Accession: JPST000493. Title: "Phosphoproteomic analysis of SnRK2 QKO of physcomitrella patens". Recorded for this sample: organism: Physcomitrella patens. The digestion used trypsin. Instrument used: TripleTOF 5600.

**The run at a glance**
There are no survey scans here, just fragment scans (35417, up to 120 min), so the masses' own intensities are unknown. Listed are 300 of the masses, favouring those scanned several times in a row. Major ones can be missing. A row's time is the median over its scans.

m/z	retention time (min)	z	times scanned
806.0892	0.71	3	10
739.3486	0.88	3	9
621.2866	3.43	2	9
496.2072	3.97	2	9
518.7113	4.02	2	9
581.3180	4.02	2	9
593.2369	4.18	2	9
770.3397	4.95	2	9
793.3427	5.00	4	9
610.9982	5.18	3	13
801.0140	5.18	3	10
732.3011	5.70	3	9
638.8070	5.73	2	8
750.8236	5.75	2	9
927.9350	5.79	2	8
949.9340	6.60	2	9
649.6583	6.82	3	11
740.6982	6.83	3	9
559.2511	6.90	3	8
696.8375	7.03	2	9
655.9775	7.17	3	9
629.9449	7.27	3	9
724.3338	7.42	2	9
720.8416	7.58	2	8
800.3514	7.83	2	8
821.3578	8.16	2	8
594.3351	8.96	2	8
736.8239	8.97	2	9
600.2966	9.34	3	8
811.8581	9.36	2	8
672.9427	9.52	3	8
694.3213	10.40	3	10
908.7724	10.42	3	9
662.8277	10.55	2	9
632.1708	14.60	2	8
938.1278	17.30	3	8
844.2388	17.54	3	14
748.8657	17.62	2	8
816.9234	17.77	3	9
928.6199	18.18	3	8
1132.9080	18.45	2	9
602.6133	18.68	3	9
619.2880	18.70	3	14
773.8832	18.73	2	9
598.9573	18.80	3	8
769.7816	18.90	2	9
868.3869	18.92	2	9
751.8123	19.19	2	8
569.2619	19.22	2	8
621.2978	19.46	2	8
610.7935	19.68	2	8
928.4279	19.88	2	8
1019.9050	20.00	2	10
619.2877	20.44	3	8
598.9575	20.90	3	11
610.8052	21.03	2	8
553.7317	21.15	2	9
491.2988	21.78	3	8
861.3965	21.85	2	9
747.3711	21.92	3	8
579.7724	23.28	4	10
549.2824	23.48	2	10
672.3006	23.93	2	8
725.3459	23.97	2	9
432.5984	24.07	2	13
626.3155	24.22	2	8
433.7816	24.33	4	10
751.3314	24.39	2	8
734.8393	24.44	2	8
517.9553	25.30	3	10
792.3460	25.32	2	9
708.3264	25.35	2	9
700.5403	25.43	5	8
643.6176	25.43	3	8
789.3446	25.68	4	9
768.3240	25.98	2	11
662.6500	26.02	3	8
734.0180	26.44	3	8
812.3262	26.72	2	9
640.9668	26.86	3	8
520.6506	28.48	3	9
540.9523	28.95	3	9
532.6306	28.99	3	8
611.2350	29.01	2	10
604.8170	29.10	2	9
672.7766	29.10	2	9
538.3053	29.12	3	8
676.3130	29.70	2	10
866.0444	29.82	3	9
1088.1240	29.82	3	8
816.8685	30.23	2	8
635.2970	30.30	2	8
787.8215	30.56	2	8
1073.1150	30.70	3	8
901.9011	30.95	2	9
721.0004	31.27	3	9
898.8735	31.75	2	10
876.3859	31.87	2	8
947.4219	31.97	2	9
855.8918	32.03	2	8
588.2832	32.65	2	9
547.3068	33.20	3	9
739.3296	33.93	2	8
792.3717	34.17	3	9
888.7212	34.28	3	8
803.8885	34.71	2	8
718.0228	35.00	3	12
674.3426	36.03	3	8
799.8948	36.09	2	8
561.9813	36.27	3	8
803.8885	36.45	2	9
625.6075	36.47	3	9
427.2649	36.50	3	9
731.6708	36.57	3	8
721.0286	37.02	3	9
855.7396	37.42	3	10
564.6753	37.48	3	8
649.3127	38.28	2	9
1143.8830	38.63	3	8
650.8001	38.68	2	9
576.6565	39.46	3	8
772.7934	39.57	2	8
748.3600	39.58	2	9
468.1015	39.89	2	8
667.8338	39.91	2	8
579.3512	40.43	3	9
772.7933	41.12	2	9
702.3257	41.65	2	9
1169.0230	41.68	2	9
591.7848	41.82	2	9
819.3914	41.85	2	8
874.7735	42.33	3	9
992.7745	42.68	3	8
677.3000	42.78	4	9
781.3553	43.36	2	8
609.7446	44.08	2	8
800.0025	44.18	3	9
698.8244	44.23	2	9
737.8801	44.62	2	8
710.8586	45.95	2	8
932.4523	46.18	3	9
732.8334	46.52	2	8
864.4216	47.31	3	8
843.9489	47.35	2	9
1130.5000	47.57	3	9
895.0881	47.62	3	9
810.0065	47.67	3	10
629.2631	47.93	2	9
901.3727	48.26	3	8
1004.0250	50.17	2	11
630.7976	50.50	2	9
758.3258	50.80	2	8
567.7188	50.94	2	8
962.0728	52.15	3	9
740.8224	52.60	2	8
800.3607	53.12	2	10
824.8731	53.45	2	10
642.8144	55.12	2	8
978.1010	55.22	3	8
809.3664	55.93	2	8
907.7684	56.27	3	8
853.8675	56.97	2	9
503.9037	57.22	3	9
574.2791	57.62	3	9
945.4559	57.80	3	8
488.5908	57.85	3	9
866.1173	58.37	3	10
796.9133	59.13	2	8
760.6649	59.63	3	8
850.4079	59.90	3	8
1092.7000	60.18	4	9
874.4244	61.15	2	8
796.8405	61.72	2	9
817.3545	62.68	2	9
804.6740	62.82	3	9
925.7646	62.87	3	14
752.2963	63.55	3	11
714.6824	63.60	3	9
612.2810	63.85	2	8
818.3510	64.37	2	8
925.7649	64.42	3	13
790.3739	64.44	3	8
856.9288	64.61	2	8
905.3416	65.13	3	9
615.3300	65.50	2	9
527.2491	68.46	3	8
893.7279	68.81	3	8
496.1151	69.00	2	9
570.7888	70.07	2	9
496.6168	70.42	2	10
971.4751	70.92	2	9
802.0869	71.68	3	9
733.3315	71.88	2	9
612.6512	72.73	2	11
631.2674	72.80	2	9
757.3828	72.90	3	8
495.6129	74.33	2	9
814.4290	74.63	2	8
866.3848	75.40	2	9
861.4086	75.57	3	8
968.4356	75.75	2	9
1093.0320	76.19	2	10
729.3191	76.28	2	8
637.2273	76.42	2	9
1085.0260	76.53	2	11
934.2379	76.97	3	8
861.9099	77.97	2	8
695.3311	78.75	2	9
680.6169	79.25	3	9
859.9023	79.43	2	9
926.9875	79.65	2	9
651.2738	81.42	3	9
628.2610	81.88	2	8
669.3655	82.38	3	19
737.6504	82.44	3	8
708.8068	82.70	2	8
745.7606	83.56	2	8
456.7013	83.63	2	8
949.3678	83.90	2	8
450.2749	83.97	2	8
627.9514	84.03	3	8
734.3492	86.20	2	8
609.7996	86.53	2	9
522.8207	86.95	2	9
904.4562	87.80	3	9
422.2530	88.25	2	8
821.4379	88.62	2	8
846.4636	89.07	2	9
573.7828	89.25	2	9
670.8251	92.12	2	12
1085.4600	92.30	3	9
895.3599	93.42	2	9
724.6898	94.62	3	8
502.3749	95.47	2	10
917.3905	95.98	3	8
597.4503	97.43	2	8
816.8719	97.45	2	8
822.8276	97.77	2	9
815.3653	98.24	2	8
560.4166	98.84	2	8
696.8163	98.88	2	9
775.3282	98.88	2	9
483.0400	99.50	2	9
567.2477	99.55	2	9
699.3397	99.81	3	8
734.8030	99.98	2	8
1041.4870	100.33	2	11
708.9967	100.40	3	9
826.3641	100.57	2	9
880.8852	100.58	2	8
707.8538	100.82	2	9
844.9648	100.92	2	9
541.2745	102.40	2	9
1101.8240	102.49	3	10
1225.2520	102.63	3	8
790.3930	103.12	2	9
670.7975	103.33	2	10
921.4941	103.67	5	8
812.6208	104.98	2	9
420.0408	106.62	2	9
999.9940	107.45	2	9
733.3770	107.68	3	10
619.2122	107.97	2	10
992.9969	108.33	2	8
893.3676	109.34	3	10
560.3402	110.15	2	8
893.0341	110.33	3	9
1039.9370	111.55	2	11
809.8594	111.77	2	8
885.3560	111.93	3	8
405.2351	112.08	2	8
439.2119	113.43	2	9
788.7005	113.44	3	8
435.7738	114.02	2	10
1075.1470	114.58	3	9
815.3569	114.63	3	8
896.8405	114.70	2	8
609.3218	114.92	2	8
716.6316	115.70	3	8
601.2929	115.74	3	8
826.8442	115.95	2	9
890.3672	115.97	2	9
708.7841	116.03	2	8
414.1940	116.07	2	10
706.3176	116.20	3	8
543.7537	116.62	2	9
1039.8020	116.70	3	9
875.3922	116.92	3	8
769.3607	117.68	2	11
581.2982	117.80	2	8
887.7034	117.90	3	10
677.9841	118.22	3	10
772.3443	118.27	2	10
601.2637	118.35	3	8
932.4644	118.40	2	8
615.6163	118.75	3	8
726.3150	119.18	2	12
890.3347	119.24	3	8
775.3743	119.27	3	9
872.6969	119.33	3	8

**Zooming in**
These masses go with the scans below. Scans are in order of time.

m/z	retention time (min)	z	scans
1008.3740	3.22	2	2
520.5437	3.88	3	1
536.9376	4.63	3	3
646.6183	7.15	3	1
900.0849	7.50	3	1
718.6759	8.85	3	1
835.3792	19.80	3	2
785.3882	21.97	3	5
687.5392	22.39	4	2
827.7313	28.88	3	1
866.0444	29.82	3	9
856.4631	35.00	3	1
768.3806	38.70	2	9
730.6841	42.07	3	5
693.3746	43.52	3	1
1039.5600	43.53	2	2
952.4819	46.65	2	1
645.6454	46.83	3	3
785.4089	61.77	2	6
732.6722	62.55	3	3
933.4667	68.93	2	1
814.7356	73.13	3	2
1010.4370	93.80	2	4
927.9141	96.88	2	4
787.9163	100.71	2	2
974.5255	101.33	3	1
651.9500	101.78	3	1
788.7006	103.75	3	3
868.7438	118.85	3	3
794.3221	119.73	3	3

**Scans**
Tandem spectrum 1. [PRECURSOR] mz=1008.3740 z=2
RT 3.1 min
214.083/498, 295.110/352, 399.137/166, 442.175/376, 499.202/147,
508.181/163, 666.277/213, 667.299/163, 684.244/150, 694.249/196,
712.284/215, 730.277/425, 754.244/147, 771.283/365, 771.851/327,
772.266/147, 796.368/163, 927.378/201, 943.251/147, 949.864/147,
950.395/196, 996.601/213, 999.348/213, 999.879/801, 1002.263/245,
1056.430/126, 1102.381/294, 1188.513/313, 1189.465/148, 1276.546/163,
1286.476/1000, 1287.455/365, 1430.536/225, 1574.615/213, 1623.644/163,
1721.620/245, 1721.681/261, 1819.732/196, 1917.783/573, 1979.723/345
Top hit: FM(+15.99)FGSGSPSSEDSGNNS(+79.97)GR, confident
Fragment assignments:
295.110	b2
399.137	y3
442.175	b3
499.202	b4
508.181	y9^2+
684.244	y6
712.284	b7-H2O
730.277	b7
754.244	y7-NH3
771.283	y7
999.879	precursor-NH3^2+
1102.381	y10
1286.476	y12
1430.536	y14
1623.644	y17-H3PO4
1721.620	y17

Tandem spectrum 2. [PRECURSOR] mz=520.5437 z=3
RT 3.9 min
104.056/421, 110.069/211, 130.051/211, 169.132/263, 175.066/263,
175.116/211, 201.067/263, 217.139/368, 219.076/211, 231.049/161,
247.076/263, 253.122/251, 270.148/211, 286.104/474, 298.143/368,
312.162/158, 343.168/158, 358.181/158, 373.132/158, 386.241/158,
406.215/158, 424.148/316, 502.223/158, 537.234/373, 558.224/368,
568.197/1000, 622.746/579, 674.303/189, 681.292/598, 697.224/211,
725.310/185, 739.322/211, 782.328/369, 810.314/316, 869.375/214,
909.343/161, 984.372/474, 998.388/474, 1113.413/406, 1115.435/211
Top hit: DSIMDSTINC(+305.07)R, leaning
Fragment assignments:
175.066	a2
175.116	y1
697.224	y3
810.314	y4
998.388	y6
1113.413	y7

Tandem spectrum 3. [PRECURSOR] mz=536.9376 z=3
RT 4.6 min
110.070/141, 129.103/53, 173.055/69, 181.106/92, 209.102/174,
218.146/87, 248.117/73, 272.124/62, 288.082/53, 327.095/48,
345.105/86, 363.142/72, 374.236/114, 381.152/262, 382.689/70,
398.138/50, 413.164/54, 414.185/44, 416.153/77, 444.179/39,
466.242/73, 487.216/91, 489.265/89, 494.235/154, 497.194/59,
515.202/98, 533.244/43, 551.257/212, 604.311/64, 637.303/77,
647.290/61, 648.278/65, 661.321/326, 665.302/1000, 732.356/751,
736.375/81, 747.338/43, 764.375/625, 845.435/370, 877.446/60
Top hit: HAGDLGNVIAGDDGVAK, confident
Fragment assignments:
110.070	imm. H
129.103	y1-H2O
173.055	internal GD
181.106	a2
209.102	b2
218.146	y2
248.117	b3-H2O
272.124	internal DGV
288.082	internal GDD
345.105	internal GDDG
363.142	b4-H2O
374.236	y4
381.152	b4
382.689	b8^2+
466.242	b10-NH3^2+
489.265	y5
494.235	b5
533.244	b6-H2O
551.257	b6
637.303	a7
647.290	b7-H2O
648.278	b7-NH3
661.321	y7
665.302	b7
732.356	y8
736.375	y16^2+
747.338	b8-NH3
764.375	b8
845.435	y9
877.446	b9

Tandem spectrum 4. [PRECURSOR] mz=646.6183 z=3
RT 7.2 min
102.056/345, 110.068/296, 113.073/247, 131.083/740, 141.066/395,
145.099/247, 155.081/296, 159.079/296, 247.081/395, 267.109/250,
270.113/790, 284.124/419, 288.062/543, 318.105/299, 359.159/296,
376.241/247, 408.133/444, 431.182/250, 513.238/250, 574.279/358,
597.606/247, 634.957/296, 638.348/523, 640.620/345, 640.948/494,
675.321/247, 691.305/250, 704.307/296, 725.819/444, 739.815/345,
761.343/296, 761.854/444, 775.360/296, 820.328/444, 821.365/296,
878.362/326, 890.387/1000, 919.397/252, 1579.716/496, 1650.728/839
Top hit: not identified

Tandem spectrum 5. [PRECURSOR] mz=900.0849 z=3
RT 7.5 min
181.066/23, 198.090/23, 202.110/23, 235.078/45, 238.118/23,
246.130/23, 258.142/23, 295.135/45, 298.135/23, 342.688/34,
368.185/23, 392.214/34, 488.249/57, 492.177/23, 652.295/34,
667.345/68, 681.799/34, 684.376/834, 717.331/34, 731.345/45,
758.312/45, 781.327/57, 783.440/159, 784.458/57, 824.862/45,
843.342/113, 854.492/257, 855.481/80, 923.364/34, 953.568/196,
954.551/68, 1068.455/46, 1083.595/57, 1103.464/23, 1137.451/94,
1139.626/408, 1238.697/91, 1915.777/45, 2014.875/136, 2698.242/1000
Top hit: SM(+15.99)GGQQHTPQS(+79.97)PQVGEVAVPVGQQR, fairly confident
Fragment assignments:
235.078	b2
342.688	y6^2+
488.249	y4
667.345	y6-NH3
681.799	b13-H3PO4^2+
684.376	y6
731.345	b14-H3PO4^2+
783.440	y7
843.342	b8
854.492	y8
923.364	b9-NH3
953.568	y9
1068.455	b10
1139.626	y11
1238.697	y12
1915.777	b18
2014.875	b19
2698.242	precursor

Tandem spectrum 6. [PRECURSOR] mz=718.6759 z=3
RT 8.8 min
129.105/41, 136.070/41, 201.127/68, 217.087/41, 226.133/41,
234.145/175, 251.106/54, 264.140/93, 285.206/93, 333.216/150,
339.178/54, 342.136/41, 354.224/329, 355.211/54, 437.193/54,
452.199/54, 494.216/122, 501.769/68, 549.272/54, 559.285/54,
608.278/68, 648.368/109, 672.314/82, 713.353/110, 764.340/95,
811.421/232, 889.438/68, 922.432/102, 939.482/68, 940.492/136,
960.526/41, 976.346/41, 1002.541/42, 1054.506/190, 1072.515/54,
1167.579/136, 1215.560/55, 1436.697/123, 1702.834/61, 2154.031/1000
Top hit: RKS(+79.97)PPPEDLDQYDTVVSK, confident
Fragment assignments:
234.145	y2
285.206	b2
333.216	y3
354.224	b3-H3PO4
452.199	b3
494.216	b8^2+
501.769	b9-H3PO4^2+
559.285	b10-H3PO4^2+
608.278	b10^2+
648.368	y6
672.314	b11^2+
811.421	y7
889.438	b8-H3PO4
939.482	y8
1002.541	b9-H3PO4
1054.506	y9
1167.579	y10
1215.560	b10
1702.834	y15
2154.031	precursor

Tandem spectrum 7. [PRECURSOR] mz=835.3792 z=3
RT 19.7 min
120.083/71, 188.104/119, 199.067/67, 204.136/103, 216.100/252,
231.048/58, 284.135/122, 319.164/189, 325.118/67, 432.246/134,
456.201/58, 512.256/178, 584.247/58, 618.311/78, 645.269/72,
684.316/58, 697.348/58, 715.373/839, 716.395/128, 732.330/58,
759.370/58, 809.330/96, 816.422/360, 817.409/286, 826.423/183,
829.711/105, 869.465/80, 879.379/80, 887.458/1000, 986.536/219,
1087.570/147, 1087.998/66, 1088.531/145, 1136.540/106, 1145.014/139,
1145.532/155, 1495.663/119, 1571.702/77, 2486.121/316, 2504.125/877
Top hit: NTNGSQFFLC(+305.07)TVATPWLDGK, fairly confident
Fragment assignments:
120.083	imm. F
188.104	a2
204.136	y2
216.100	b2
319.164	y3
432.246	y4
584.247	b6-H2O
715.373	y6
816.422	y7
829.711	precursor-NH3^3+
869.465	y8-H2O
879.379	b8-NH3
887.458	y8
986.536	y9
1087.570	y10
1087.998	y17^2+
1145.014	y18^2+
1495.663	y11
2504.125	precursor

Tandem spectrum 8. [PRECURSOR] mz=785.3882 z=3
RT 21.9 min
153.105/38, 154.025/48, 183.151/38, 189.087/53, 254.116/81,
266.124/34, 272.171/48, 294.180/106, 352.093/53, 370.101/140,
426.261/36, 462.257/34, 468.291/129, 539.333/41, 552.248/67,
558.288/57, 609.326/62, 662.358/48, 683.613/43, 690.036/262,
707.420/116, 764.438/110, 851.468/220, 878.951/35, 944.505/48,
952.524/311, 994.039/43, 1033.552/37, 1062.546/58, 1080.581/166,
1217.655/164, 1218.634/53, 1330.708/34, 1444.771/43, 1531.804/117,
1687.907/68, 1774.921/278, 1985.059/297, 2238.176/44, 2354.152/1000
Top hit: STT(+79.97)PISGVSNLHQTSGPAAPVPR, leaning / S(+79.97)TTPISGVSNLHQTSGPAAPVPR, doubtful
Fragment assignments for the leading candidate:
189.087	b2
266.124	internal HQ
272.171	y2
294.180	internal PVP
352.093	b3-H2O
370.101	b3
468.291	y4
539.333	y5
609.326	y12^2+
662.358	y20^3+
707.420	y7
764.438	y8
851.468	y9
878.951	y18-H2O^2+
944.505	y19^2+
952.524	y10
1080.581	y11
1217.655	y12
1330.708	y13
1444.771	y14
1531.804	y15
1687.907	y17
1774.921	y18
1985.059	y20
2354.152	precursor

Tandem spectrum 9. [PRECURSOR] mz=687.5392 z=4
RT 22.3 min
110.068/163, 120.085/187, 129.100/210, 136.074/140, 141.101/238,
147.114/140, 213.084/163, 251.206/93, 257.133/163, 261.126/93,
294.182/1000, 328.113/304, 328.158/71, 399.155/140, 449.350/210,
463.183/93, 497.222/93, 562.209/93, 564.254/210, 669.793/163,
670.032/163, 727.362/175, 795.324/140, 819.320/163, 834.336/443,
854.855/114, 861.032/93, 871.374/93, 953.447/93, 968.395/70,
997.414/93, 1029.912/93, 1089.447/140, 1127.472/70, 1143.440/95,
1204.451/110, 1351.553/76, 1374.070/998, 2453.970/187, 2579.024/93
Top hit: APDDYKPDHFGM(+15.99)DDNREGFDDFK, fairly confident
Fragment assignments:
110.068	imm. H
136.074	imm. Y
141.101	a2
147.114	y1
294.182	y2
328.113	internal PDD
399.155	b4
562.209	b5
564.254	y9^2+
854.855	y14^2+
1029.912	b18-H2O^2+
1374.070	precursor^2+
2453.970	b21
2579.024	y21

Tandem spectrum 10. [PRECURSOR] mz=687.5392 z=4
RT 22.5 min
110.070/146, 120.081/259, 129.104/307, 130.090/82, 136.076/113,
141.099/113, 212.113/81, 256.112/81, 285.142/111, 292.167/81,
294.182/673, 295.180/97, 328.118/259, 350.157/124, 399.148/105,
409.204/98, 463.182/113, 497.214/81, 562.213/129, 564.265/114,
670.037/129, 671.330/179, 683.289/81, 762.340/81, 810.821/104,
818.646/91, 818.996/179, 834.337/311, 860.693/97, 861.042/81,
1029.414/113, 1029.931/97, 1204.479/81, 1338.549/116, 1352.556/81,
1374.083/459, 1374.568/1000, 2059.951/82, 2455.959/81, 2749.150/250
The same precursor as scan 9 and at about the same time. Shared peaks include scan 9's b4, b5, y2 and y9^2+.
Top hit: APDDYKPDHFGM(+15.99)DDNREGFDDFK, fairly confident
Fragment assignments:
110.070	imm. H
120.081	imm. F
136.076	imm. Y
294.182	y2
399.148	b4
409.204	y3
497.214	internal PDHF
562.213	b5
564.265	y9^2+
683.289	precursor-NH3^4+
810.821	b14^2+
818.646	b21^3+
1029.414	y17^2+
1029.931	b18-H2O^2+
1338.549	y22^2+

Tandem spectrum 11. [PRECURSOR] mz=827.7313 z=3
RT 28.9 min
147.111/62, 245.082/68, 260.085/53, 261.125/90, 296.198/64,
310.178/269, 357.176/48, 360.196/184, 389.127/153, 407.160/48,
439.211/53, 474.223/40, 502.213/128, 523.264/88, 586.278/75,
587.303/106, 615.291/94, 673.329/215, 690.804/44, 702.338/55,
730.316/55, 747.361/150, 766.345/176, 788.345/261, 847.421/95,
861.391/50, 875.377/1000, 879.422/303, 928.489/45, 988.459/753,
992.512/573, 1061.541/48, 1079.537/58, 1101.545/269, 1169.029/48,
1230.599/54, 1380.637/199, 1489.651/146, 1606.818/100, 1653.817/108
Top hit: M(+15.99)LVYQDLISGDELLSDSFEYK, confident
Fragment assignments:
147.111	y1
261.125	b2
296.198	b3-CH4SO
310.178	y2
357.176	internal QDL
360.196	b3
389.127	internal SGDE
439.211	y3
523.264	b4
586.278	y4
673.329	y5
766.345	b6
788.345	y6
875.377	y7
879.422	b7
988.459	y8
992.512	b8
1061.541	b9-H2O
1079.537	b9
1101.545	y9
1230.599	y10
1380.637	b12
1489.651	y13
1606.818	b14

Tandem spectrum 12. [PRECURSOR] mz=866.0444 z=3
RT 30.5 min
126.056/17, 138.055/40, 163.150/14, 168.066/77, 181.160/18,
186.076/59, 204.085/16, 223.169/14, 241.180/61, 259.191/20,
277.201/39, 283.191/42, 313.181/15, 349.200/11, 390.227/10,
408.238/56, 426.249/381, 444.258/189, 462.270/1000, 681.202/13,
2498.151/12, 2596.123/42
Top hit: RVDNGETISDTEGEFEHSAPT(+79.97)PK, doubtful / RVDNGETISDTEGEFEHS(+79.97)APTPK, doubtful / RVDNGETIS(+79.97)DTEGEFEHSAPTPK, doubtful
Fragment assignments for the leading candidate:
204.085	y3-H2O^2+
2596.123	precursor

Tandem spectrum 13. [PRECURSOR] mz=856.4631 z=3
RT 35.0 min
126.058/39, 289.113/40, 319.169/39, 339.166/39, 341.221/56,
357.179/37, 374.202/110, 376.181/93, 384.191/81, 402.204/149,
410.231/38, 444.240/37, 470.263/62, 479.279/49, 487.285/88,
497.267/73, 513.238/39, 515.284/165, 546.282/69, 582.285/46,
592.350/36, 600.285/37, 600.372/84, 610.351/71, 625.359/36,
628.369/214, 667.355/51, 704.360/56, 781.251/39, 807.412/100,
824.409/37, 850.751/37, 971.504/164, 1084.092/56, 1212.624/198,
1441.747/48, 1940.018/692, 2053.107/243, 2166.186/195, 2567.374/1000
Top hit: SSGGILLPTTAQTKPQGGEVVAVGDGK, fairly confident
Fragment assignments:
289.113	b4
341.221	internal GGIL
374.202	a5
376.181	y4
384.191	b5-H2O
402.204	b5
497.267	b6-H2O
515.284	b6
546.282	y6
600.372	a7
610.351	b7-H2O
628.369	b7
1212.624	y13
1441.747	y15
1940.018	y20
2053.107	y21
2166.186	y22
2567.374	precursor

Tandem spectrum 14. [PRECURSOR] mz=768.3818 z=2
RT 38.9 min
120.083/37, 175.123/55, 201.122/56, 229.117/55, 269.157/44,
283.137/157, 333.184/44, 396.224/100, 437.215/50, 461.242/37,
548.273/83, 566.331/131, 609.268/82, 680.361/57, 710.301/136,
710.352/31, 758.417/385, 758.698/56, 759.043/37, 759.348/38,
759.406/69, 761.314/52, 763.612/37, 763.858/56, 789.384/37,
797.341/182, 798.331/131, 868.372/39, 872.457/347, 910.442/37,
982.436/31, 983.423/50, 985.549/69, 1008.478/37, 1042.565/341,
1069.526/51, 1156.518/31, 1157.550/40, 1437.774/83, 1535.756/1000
Top hit: VNS(+79.97)IGINPLSQGTR, confident
Fragment assignments:
201.122	internal LS
283.137	b3-H3PO4
333.184	y3
396.224	b4-H3PO4
461.242	y4
548.273	y5
566.331	b6-H3PO4
680.361	b7-H3PO4
758.417	y7
761.314	b7-NH3
872.457	y8
985.549	y9
1042.565	y10
1535.756	precursor

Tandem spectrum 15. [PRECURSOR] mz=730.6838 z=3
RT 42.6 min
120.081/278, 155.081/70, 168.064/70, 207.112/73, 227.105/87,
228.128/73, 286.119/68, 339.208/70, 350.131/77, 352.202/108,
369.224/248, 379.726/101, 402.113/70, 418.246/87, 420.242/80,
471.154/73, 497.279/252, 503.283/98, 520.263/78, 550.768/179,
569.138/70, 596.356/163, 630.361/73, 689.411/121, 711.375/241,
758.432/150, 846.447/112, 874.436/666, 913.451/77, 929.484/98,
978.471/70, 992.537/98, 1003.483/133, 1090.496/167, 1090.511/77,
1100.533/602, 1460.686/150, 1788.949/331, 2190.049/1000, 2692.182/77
Top hit: FSS(+79.97)PPRPLQPEYDVQPPR, confident
Fragment assignments:
120.081	imm. F
207.112	a2
227.105	internal PE
352.202	y3-NH3
369.224	y3
402.113	b3
497.279	y4
550.768	y9^2+
596.356	y5
689.411	internal PPRPLQ
711.375	y6
846.447	y14^2+
874.436	y7
929.484	y16-H3PO4^2+
978.471	y16^2+
992.537	b9-H3PO4
1003.483	y8
1090.511	b9
1100.533	y9
1788.949	y15
2190.049	precursor

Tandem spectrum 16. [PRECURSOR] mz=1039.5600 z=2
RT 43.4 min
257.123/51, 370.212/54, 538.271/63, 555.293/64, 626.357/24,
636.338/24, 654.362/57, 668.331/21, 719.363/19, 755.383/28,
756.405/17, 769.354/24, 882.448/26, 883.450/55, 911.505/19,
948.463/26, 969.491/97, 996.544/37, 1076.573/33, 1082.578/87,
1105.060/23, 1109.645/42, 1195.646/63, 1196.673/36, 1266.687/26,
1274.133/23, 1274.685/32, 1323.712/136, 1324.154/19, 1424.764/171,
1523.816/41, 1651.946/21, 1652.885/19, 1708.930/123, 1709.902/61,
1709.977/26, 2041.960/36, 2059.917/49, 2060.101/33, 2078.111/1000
Top hit: NAAIGGAVTGAILSLTESGFTK, confident
Fragment assignments:
257.123	b3
370.212	b4
538.271	b7-NH3
555.293	b7
636.338	b8-H2O
654.362	b8
668.331	y6
882.448	y8
883.450	b11
911.505	y19^2+
969.491	y9
996.544	b12
1082.578	y10
1109.645	b13
1195.646	y11
1196.673	b14
1266.687	y12
1323.712	y13
1424.764	y14
1523.816	y15
1708.930	y18
2078.111	precursor

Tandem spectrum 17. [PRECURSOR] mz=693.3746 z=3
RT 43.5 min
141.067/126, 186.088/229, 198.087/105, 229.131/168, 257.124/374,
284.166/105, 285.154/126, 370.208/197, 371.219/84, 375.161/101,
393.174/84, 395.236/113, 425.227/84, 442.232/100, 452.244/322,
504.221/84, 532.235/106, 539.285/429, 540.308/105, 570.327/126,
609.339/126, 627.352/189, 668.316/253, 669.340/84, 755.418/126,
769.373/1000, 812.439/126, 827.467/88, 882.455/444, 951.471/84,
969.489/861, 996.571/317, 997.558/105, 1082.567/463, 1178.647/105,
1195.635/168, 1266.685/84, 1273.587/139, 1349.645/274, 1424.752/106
Same neutral mass as scan 16, in a different charge state and at about the same time. The peaks in common include scan 16's b4, y6, y8, y9, y10, y11, y12 and y14.
Top hit: NAAIGGAVTGAILSLTESGFTK, confident
Fragment assignments:
186.088	b2
229.131	a3
257.124	b3
285.154	internal GGAV
370.208	b4
393.174	internal SGFT
395.236	y3
452.244	y4
539.285	y5
668.316	y6
755.418	b9
769.373	y7
812.439	b10
882.455	y8
951.471	y9-H2O
969.489	y9
1082.567	y10
1178.647	b14-H2O
1195.635	y11
1266.685	y12
1424.752	y14

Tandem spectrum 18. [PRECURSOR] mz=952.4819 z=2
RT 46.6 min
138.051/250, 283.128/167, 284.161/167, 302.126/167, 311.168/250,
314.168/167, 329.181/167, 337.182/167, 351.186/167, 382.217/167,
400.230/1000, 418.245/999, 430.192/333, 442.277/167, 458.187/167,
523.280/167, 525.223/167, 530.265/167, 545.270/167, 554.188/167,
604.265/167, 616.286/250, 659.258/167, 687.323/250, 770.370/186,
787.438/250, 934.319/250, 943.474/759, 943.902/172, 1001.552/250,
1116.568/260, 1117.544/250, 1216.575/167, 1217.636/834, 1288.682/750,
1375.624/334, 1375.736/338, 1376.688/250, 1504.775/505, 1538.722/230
Top hit: VGATAESATDTIVDNAVAAK, fairly confident
Fragment assignments:
311.168	b4-H2O
329.181	b4
616.286	b7
687.323	b8
770.370	b9-H2O
787.438	y8
943.474	precursor-H2O^2+
1001.552	y10
1116.568	y11
1117.544	b12
1217.636	y12
1288.682	y13
1504.775	y15

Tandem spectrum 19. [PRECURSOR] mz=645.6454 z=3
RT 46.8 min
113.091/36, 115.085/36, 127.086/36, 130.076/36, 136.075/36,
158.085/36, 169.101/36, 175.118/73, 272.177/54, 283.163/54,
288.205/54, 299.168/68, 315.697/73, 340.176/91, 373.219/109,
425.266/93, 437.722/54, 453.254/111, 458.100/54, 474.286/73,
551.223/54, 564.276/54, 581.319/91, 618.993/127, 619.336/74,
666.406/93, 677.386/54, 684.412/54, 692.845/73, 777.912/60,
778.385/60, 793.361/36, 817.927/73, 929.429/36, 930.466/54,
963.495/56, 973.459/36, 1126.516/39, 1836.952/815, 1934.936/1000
Top hit: RGS(+79.97)GIQLGPDEDRWIR, confident
Fragment assignments:
175.118	y1
288.205	y2
315.697	y4^2+
340.176	b4-H3PO4
437.722	y6^2+
453.254	b5-H3PO4
474.286	y3
551.223	b5
581.319	b6-H3PO4
692.845	y11^2+
777.912	y13^2+
929.429	b9-NH3
963.495	b10-H3PO4
1126.516	y9-NH3

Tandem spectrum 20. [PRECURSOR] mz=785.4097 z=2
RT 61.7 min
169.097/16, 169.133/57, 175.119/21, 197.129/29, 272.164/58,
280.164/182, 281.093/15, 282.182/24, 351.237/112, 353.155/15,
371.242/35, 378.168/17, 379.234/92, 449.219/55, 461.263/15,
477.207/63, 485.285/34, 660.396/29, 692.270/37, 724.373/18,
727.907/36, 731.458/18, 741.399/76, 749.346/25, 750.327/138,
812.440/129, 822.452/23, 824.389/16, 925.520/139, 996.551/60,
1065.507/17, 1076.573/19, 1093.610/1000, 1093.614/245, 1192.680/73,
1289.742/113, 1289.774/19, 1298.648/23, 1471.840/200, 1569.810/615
Top hit: S(+79.97)LPVPALAQQNVPR, confident
Fragment assignments:
169.097	internal PA
169.133	internal PV-CO
175.119	y1
197.129	internal PV
280.164	b3-H3PO4
281.093	b2
282.182	internal PAL
371.242	y3
379.234	b4-H3PO4
449.219	a4
477.207	b4
485.285	y4
660.396	b7-H3PO4
724.373	y6-NH3
731.458	b8-H3PO4
741.399	y6
812.440	y7
925.520	y8
996.551	y9
1076.573	y10-NH3
1093.610	y10
1192.680	y11
1289.742	y12
1298.648	b12
1569.810	precursor

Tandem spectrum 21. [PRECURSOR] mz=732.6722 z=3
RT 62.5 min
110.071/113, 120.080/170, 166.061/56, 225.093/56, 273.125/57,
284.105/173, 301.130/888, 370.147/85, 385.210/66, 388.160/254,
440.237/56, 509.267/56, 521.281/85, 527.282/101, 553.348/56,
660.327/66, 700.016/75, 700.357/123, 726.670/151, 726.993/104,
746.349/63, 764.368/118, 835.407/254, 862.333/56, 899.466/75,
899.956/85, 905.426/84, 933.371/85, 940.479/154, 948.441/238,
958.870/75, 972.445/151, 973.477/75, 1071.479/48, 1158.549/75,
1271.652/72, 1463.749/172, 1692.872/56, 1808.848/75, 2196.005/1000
Top hit: YHSPVTAALWHASSS(+79.97)FAQR, doubtful / YHSPVTAALWHASS(+79.97)SFAQR, doubtful / YHSPVTAALWHAS(+79.97)SSFAQR, doubtful
Fragment assignments for the leading candidate:
110.071	imm. H
120.080	imm. F
301.130	b2
370.147	b3-H2O
385.210	internal SPVT
388.160	b3
521.281	y4
700.016	precursor-H3PO4^3+
700.357	precursor-H3PO4^3+ isotope
726.670	precursor-H2O^3+
726.993	precursor-NH3^3+
764.368	y7-H3PO4
835.407	y8-H3PO4
862.333	y7
899.466	y17-H3PO4^2+
933.371	y8
940.479	b9
948.441	y17^2+
1158.549	y10-H3PO4
1271.652	y11-H3PO4
1808.848	y16
2196.005	precursor

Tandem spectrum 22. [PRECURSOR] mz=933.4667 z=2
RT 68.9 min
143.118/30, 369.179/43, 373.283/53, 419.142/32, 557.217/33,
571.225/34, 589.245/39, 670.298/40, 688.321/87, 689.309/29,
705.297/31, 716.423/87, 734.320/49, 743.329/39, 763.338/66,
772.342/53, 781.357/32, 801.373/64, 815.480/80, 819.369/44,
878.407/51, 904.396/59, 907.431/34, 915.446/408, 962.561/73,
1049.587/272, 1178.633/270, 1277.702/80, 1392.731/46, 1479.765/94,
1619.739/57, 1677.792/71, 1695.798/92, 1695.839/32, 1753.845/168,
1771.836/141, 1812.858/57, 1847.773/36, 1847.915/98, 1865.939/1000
Top hit: GISESDVESFVDEVLLK, fairly confident
Fragment assignments:
143.118	a2
369.179	b4-H2O
373.283	y3
419.142	internal SESD
589.245	b6
670.298	b7-H2O
688.321	b7
716.423	y6
815.480	y7
904.396	b9
962.561	y8
1049.587	y9
1178.633	y10
1277.702	y11
1392.731	y12
1479.765	y13
1695.839	y15
1865.939	precursor

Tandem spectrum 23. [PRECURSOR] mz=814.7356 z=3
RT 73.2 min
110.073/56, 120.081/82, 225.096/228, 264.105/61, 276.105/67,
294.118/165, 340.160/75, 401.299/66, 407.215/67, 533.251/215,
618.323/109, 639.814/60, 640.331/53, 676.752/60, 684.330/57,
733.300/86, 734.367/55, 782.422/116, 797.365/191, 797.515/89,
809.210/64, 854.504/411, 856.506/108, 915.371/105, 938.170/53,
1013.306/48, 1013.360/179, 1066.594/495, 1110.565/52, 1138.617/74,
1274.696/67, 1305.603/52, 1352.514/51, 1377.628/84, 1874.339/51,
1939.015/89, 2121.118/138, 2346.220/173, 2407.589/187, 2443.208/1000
Top hit: SHS(+79.97)IAGDLHGIHAPDPVAADILR, tentative / S(+79.97)HSIAGDLHGIHAPDPVAADILR, doubtful
Fragment assignments for the leading candidate:
110.073	imm. H
225.096	b2
294.118	b3-H3PO4
639.814	b13-H3PO4^2+
782.422	y15-H2O^2+
854.504	y8
1066.594	y10
1274.696	y12

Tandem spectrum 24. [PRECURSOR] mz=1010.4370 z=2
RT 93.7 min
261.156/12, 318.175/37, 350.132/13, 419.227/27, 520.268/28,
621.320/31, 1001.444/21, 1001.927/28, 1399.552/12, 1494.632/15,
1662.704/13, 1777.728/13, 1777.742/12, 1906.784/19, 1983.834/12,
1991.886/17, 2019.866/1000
Top hit: no confident match

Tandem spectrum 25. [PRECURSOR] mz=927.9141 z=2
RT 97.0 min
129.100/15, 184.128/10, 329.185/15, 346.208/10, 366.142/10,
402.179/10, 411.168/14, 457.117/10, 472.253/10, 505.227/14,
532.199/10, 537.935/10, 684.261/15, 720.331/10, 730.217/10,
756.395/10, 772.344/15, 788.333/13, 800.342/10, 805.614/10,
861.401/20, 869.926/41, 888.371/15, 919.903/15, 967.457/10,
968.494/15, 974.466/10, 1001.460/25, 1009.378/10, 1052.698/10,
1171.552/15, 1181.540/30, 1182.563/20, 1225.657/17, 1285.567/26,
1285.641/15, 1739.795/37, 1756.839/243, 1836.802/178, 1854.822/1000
Top hit: ESAEDREALGLNGS(+79.97)QAK, fairly confident
Fragment assignments:
329.185	y3-NH3
346.208	y3
472.253	y5-H3PO4
532.199	b5
684.261	y6
756.395	y8-H3PO4
888.371	b8
967.457	y9
1001.460	b9
1171.552	b11
1225.657	y12-H3PO4
1854.822	precursor

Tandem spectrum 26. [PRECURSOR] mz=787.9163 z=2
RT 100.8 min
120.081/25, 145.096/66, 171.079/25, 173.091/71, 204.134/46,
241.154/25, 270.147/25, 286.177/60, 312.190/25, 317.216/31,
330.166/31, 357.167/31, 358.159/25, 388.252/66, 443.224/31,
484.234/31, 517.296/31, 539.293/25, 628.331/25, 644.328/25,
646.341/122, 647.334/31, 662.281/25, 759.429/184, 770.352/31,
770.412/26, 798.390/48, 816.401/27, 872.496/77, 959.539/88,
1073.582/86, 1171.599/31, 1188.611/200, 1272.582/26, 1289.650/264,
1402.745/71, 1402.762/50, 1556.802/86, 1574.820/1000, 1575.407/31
Top hit: TALTDNSIIEEALGK, confident
Fragment assignments:
145.096	a2
173.091	b2
204.134	y2
286.177	b3
317.216	y3
330.166	internal LTD
388.252	y4
484.234	b5-H2O
517.296	y5
628.331	y6-H2O
646.341	y6
759.429	y7
798.390	b8-H2O
816.401	b8
872.496	y8
959.539	y9
1073.582	y10
1171.599	y11-NH3
1188.611	y11
1289.650	y12
1402.745	y13
1574.820	precursor

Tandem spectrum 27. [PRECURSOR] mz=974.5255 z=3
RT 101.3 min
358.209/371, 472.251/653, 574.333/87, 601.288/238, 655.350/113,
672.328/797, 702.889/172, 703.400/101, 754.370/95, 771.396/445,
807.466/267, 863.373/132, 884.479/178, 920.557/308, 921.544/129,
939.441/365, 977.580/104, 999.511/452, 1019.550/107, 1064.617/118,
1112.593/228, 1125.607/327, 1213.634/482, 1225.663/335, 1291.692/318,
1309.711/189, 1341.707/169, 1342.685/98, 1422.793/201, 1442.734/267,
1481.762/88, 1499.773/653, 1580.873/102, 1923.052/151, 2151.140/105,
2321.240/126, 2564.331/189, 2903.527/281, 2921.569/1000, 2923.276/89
Top hit: NGPKPISLIGSTGSIGTQTLDIVAENPNK, confident
Fragment assignments:
358.209	y3
472.251	y4
574.333	b12-H2O^2+
601.288	y5
655.350	b14^2+
672.328	y6
702.889	b15-H2O^2+
703.400	b15-NH3^2+
754.370	y7-NH3
771.396	y7
807.466	b8
884.479	y8
920.557	b9
977.580	b10
999.511	y9
1019.550	b21^2+
1064.617	b11
1112.593	y10
1125.607	b23^2+
1213.634	y11
1225.663	b25^2+
1291.692	b14-H2O
1309.711	b14
1341.707	y12
1422.793	b15
1442.734	y13
1481.762	y14-H2O
1499.773	y14
1580.873	b17
1923.052	b20
2151.140	b22
2321.240	b24
2564.331	b26
2921.569	precursor

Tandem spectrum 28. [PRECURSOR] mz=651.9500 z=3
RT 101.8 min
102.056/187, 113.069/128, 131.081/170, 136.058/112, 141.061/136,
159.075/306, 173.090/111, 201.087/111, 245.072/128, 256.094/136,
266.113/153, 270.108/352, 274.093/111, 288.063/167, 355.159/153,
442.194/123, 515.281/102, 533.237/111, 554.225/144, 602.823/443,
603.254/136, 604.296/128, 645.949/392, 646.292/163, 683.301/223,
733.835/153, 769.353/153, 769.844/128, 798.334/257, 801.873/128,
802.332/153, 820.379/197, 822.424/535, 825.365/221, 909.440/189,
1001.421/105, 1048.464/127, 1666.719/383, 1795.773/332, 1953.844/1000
Top hit: GTEATAM(+15.99)DIVEHC(+305.07)KK, doubtful
Fragment assignments:
102.056	imm. E
131.081	a2
159.075	b2
270.108	b3-H2O
442.194	b5-H2O
645.949	precursor-H2O^3+
798.334	y11^2+
802.332	y4-H2O
825.365	y12-NH3^2+
1048.464	y6
1666.719	y12
1795.773	y13

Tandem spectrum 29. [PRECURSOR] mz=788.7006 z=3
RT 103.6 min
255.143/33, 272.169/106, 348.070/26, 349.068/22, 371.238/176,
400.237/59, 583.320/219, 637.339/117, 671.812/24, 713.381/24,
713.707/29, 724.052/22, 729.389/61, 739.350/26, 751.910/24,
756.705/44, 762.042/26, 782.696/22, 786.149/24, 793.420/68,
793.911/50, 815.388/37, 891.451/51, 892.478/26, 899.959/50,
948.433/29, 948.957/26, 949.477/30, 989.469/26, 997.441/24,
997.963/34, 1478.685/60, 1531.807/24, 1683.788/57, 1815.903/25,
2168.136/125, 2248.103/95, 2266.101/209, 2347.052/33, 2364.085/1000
Top hit: VGSRPGT(+79.97)PGGVSSRPQT(+79.97)PDVPR, leaning / VGSRPGT(+79.97)PGGVSS(+79.97)RPQTPDVPR, doubtful / VGS(+79.97)RPGTPGGVSSRPQT(+79.97)PDVPR, doubtful / VGSRPGT(+79.97)PGGVS(+79.97)SRPQTPDVPR, doubtful
Fragment assignments for the leading candidate:
255.143	y2-NH3
272.169	y2
371.238	y3
400.237	b4
583.320	y5
637.339	b7-H3PO4
751.910	b16-H3PO4^2+
782.696	precursor-H2O^3+
815.388	y15^2+
891.451	y8-H3PO4
948.433	b19-H3PO4^2+
997.441	b19^2+
997.963	b20-H3PO4^2+
1531.807	y15-H3PO4
1683.788	b17-H3PO4
2364.085	precursor

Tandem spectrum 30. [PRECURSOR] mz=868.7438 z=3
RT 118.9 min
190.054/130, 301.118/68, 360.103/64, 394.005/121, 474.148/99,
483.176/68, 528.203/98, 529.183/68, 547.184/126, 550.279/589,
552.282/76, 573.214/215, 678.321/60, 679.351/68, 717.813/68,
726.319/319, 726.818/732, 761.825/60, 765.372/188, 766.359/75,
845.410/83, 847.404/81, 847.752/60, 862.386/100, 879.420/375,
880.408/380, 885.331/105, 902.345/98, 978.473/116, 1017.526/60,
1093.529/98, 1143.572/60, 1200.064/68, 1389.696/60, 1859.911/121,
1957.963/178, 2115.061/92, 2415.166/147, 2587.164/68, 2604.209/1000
Top hit: (+42.01)-M(+15.99)EGNGVVAVYHNNGSGLSENQNKK, fairly confident
Fragment assignments:
190.054	b1
547.184	b5
845.410	y15^2+
1017.526	y9
1143.572	y22^2+
1389.696	y13
1859.911	y17
2115.061	y20
2415.166	y23
2604.209	precursor

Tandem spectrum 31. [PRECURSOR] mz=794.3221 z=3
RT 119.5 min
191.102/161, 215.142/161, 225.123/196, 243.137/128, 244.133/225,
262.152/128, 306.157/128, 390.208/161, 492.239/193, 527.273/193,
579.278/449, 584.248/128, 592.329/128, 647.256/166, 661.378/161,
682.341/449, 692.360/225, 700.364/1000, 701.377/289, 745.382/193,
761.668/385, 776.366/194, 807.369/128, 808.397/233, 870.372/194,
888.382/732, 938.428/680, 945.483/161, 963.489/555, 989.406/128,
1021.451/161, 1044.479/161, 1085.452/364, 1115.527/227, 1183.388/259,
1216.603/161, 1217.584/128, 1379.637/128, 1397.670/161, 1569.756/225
Top hit: STM(+15.99)SSHPSS(+79.97)ANLM(+15.99)MDISSGNSK, doubtful / STM(+15.99)SSHPS(+79.97)SANLM(+15.99)MDISSGNSK, doubtful / S(+79.97)TM(+15.99)SSHPSSANLM(+15.99)MDISSGNSK, doubtful / STM(+15.99)S(+79.97)SHPSSANLM(+15.99)MDISSGNSK, doubtful
Fragment assignments for the leading candidate:
492.239	y5
579.278	y6
647.256	b6
692.360	y7
761.668	precursor-H3PO4^3+
807.369	y8
938.428	y9
1085.452	y10
1183.388	b11

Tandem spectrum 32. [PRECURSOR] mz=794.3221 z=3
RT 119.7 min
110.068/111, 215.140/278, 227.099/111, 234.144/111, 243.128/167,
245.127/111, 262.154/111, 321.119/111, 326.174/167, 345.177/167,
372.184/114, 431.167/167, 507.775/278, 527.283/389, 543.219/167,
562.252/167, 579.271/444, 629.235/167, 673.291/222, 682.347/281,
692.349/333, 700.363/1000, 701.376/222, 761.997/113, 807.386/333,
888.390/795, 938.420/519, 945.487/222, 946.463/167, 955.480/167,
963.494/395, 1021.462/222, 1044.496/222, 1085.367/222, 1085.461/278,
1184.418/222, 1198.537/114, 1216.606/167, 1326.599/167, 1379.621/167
Top hit: S(+79.97)TM(+15.99)SSHPSSANLM(+15.99)MDISSGNSK, doubtful / STM(+15.99)S(+79.97)SHPSSANLM(+15.99)MDISSGNSK, doubtful / STM(+15.99)SS(+79.97)HPSSANLM(+15.99)MDISSGNSK, doubtful / ST(+79.97)M(+15.99)SSHPSSANLM(+15.99)MDISSGNSK, doubtful
Fragment assignments for the leading candidate:
110.068	imm. H
234.144	y2
345.177	internal ISSG
543.219	b11-H3PO4^2+
562.252	y6-NH3
579.271	y6
629.235	b6-H3PO4
692.349	y7
807.386	y8
938.420	y9
1021.462	y10-CH4SO
1085.461	y10
1198.537	y11

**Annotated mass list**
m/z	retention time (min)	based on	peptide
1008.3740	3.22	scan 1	FM(+15.99)FGSGSPSSEDSGNNS(+79.97)GR
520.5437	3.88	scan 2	DSIMDSTINC(+305.07)R (uncertain)
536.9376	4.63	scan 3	HAGDLGNVIAGDDGVAK
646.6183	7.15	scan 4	unknown
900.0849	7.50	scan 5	SM(+15.99)GGQQHTPQS(+79.97)PQVGEVAVPVGQQR
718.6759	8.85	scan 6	RKS(+79.97)PPPEDLDQYDTVVSK
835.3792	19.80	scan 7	NTNGSQFFLC(+305.07)TVATPWLDGK
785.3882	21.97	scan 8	STT(+79.97)PISGVSNLHQTSGPAAPVPR (site uncertain)
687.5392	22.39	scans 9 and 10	APDDYKPDHFGM(+15.99)DDNREGFDDFK
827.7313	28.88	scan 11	M(+15.99)LVYQDLISGDELLSDSFEYK
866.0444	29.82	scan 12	RVDNGETISDTEGEFEHSAPT(+79.97)PK (only a guess)
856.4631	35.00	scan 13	SSGGILLPTTAQTKPQGGEVVAVGDGK
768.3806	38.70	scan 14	VNS(+79.97)IGINPLSQGTR
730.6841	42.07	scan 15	FSS(+79.97)PPRPLQPEYDVQPPR
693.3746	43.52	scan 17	NAAIGGAVTGAILSLTESGFTK
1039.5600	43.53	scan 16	NAAIGGAVTGAILSLTESGFTK
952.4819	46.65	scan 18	VGATAESATDTIVDNAVAAK
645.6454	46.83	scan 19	RGS(+79.97)GIQLGPDEDRWIR
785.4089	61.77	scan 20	S(+79.97)LPVPALAQQNVPR
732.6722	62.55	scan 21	YHSPVTAALWHASSS(+79.97)FAQR (site uncertain)
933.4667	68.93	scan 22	GISESDVESFVDEVLLK
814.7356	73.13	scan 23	SHS(+79.97)IAGDLHGIHAPDPVAADILR (uncertain)
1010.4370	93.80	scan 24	unknown
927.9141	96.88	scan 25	ESAEDREALGLNGS(+79.97)QAK
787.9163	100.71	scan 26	TALTDNSIIEEALGK
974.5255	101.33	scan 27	NGPKPISLIGSTGSIGTQTLDIVAENPNK
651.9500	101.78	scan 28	GTEATAM(+15.99)DIVEHC(+305.07)KK (only a guess)
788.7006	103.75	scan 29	VGSRPGT(+79.97)PGGVSSRPQT(+79.97)PDVPR (site uncertain)
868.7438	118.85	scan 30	(+42.01)-M(+15.99)EGNGVVAVYHNNGSGLSENQNKK
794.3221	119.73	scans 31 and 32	S(+79.97)TM(+15.99)SSHPSSANLM(+15.99)MDISSGNSK (only a guess)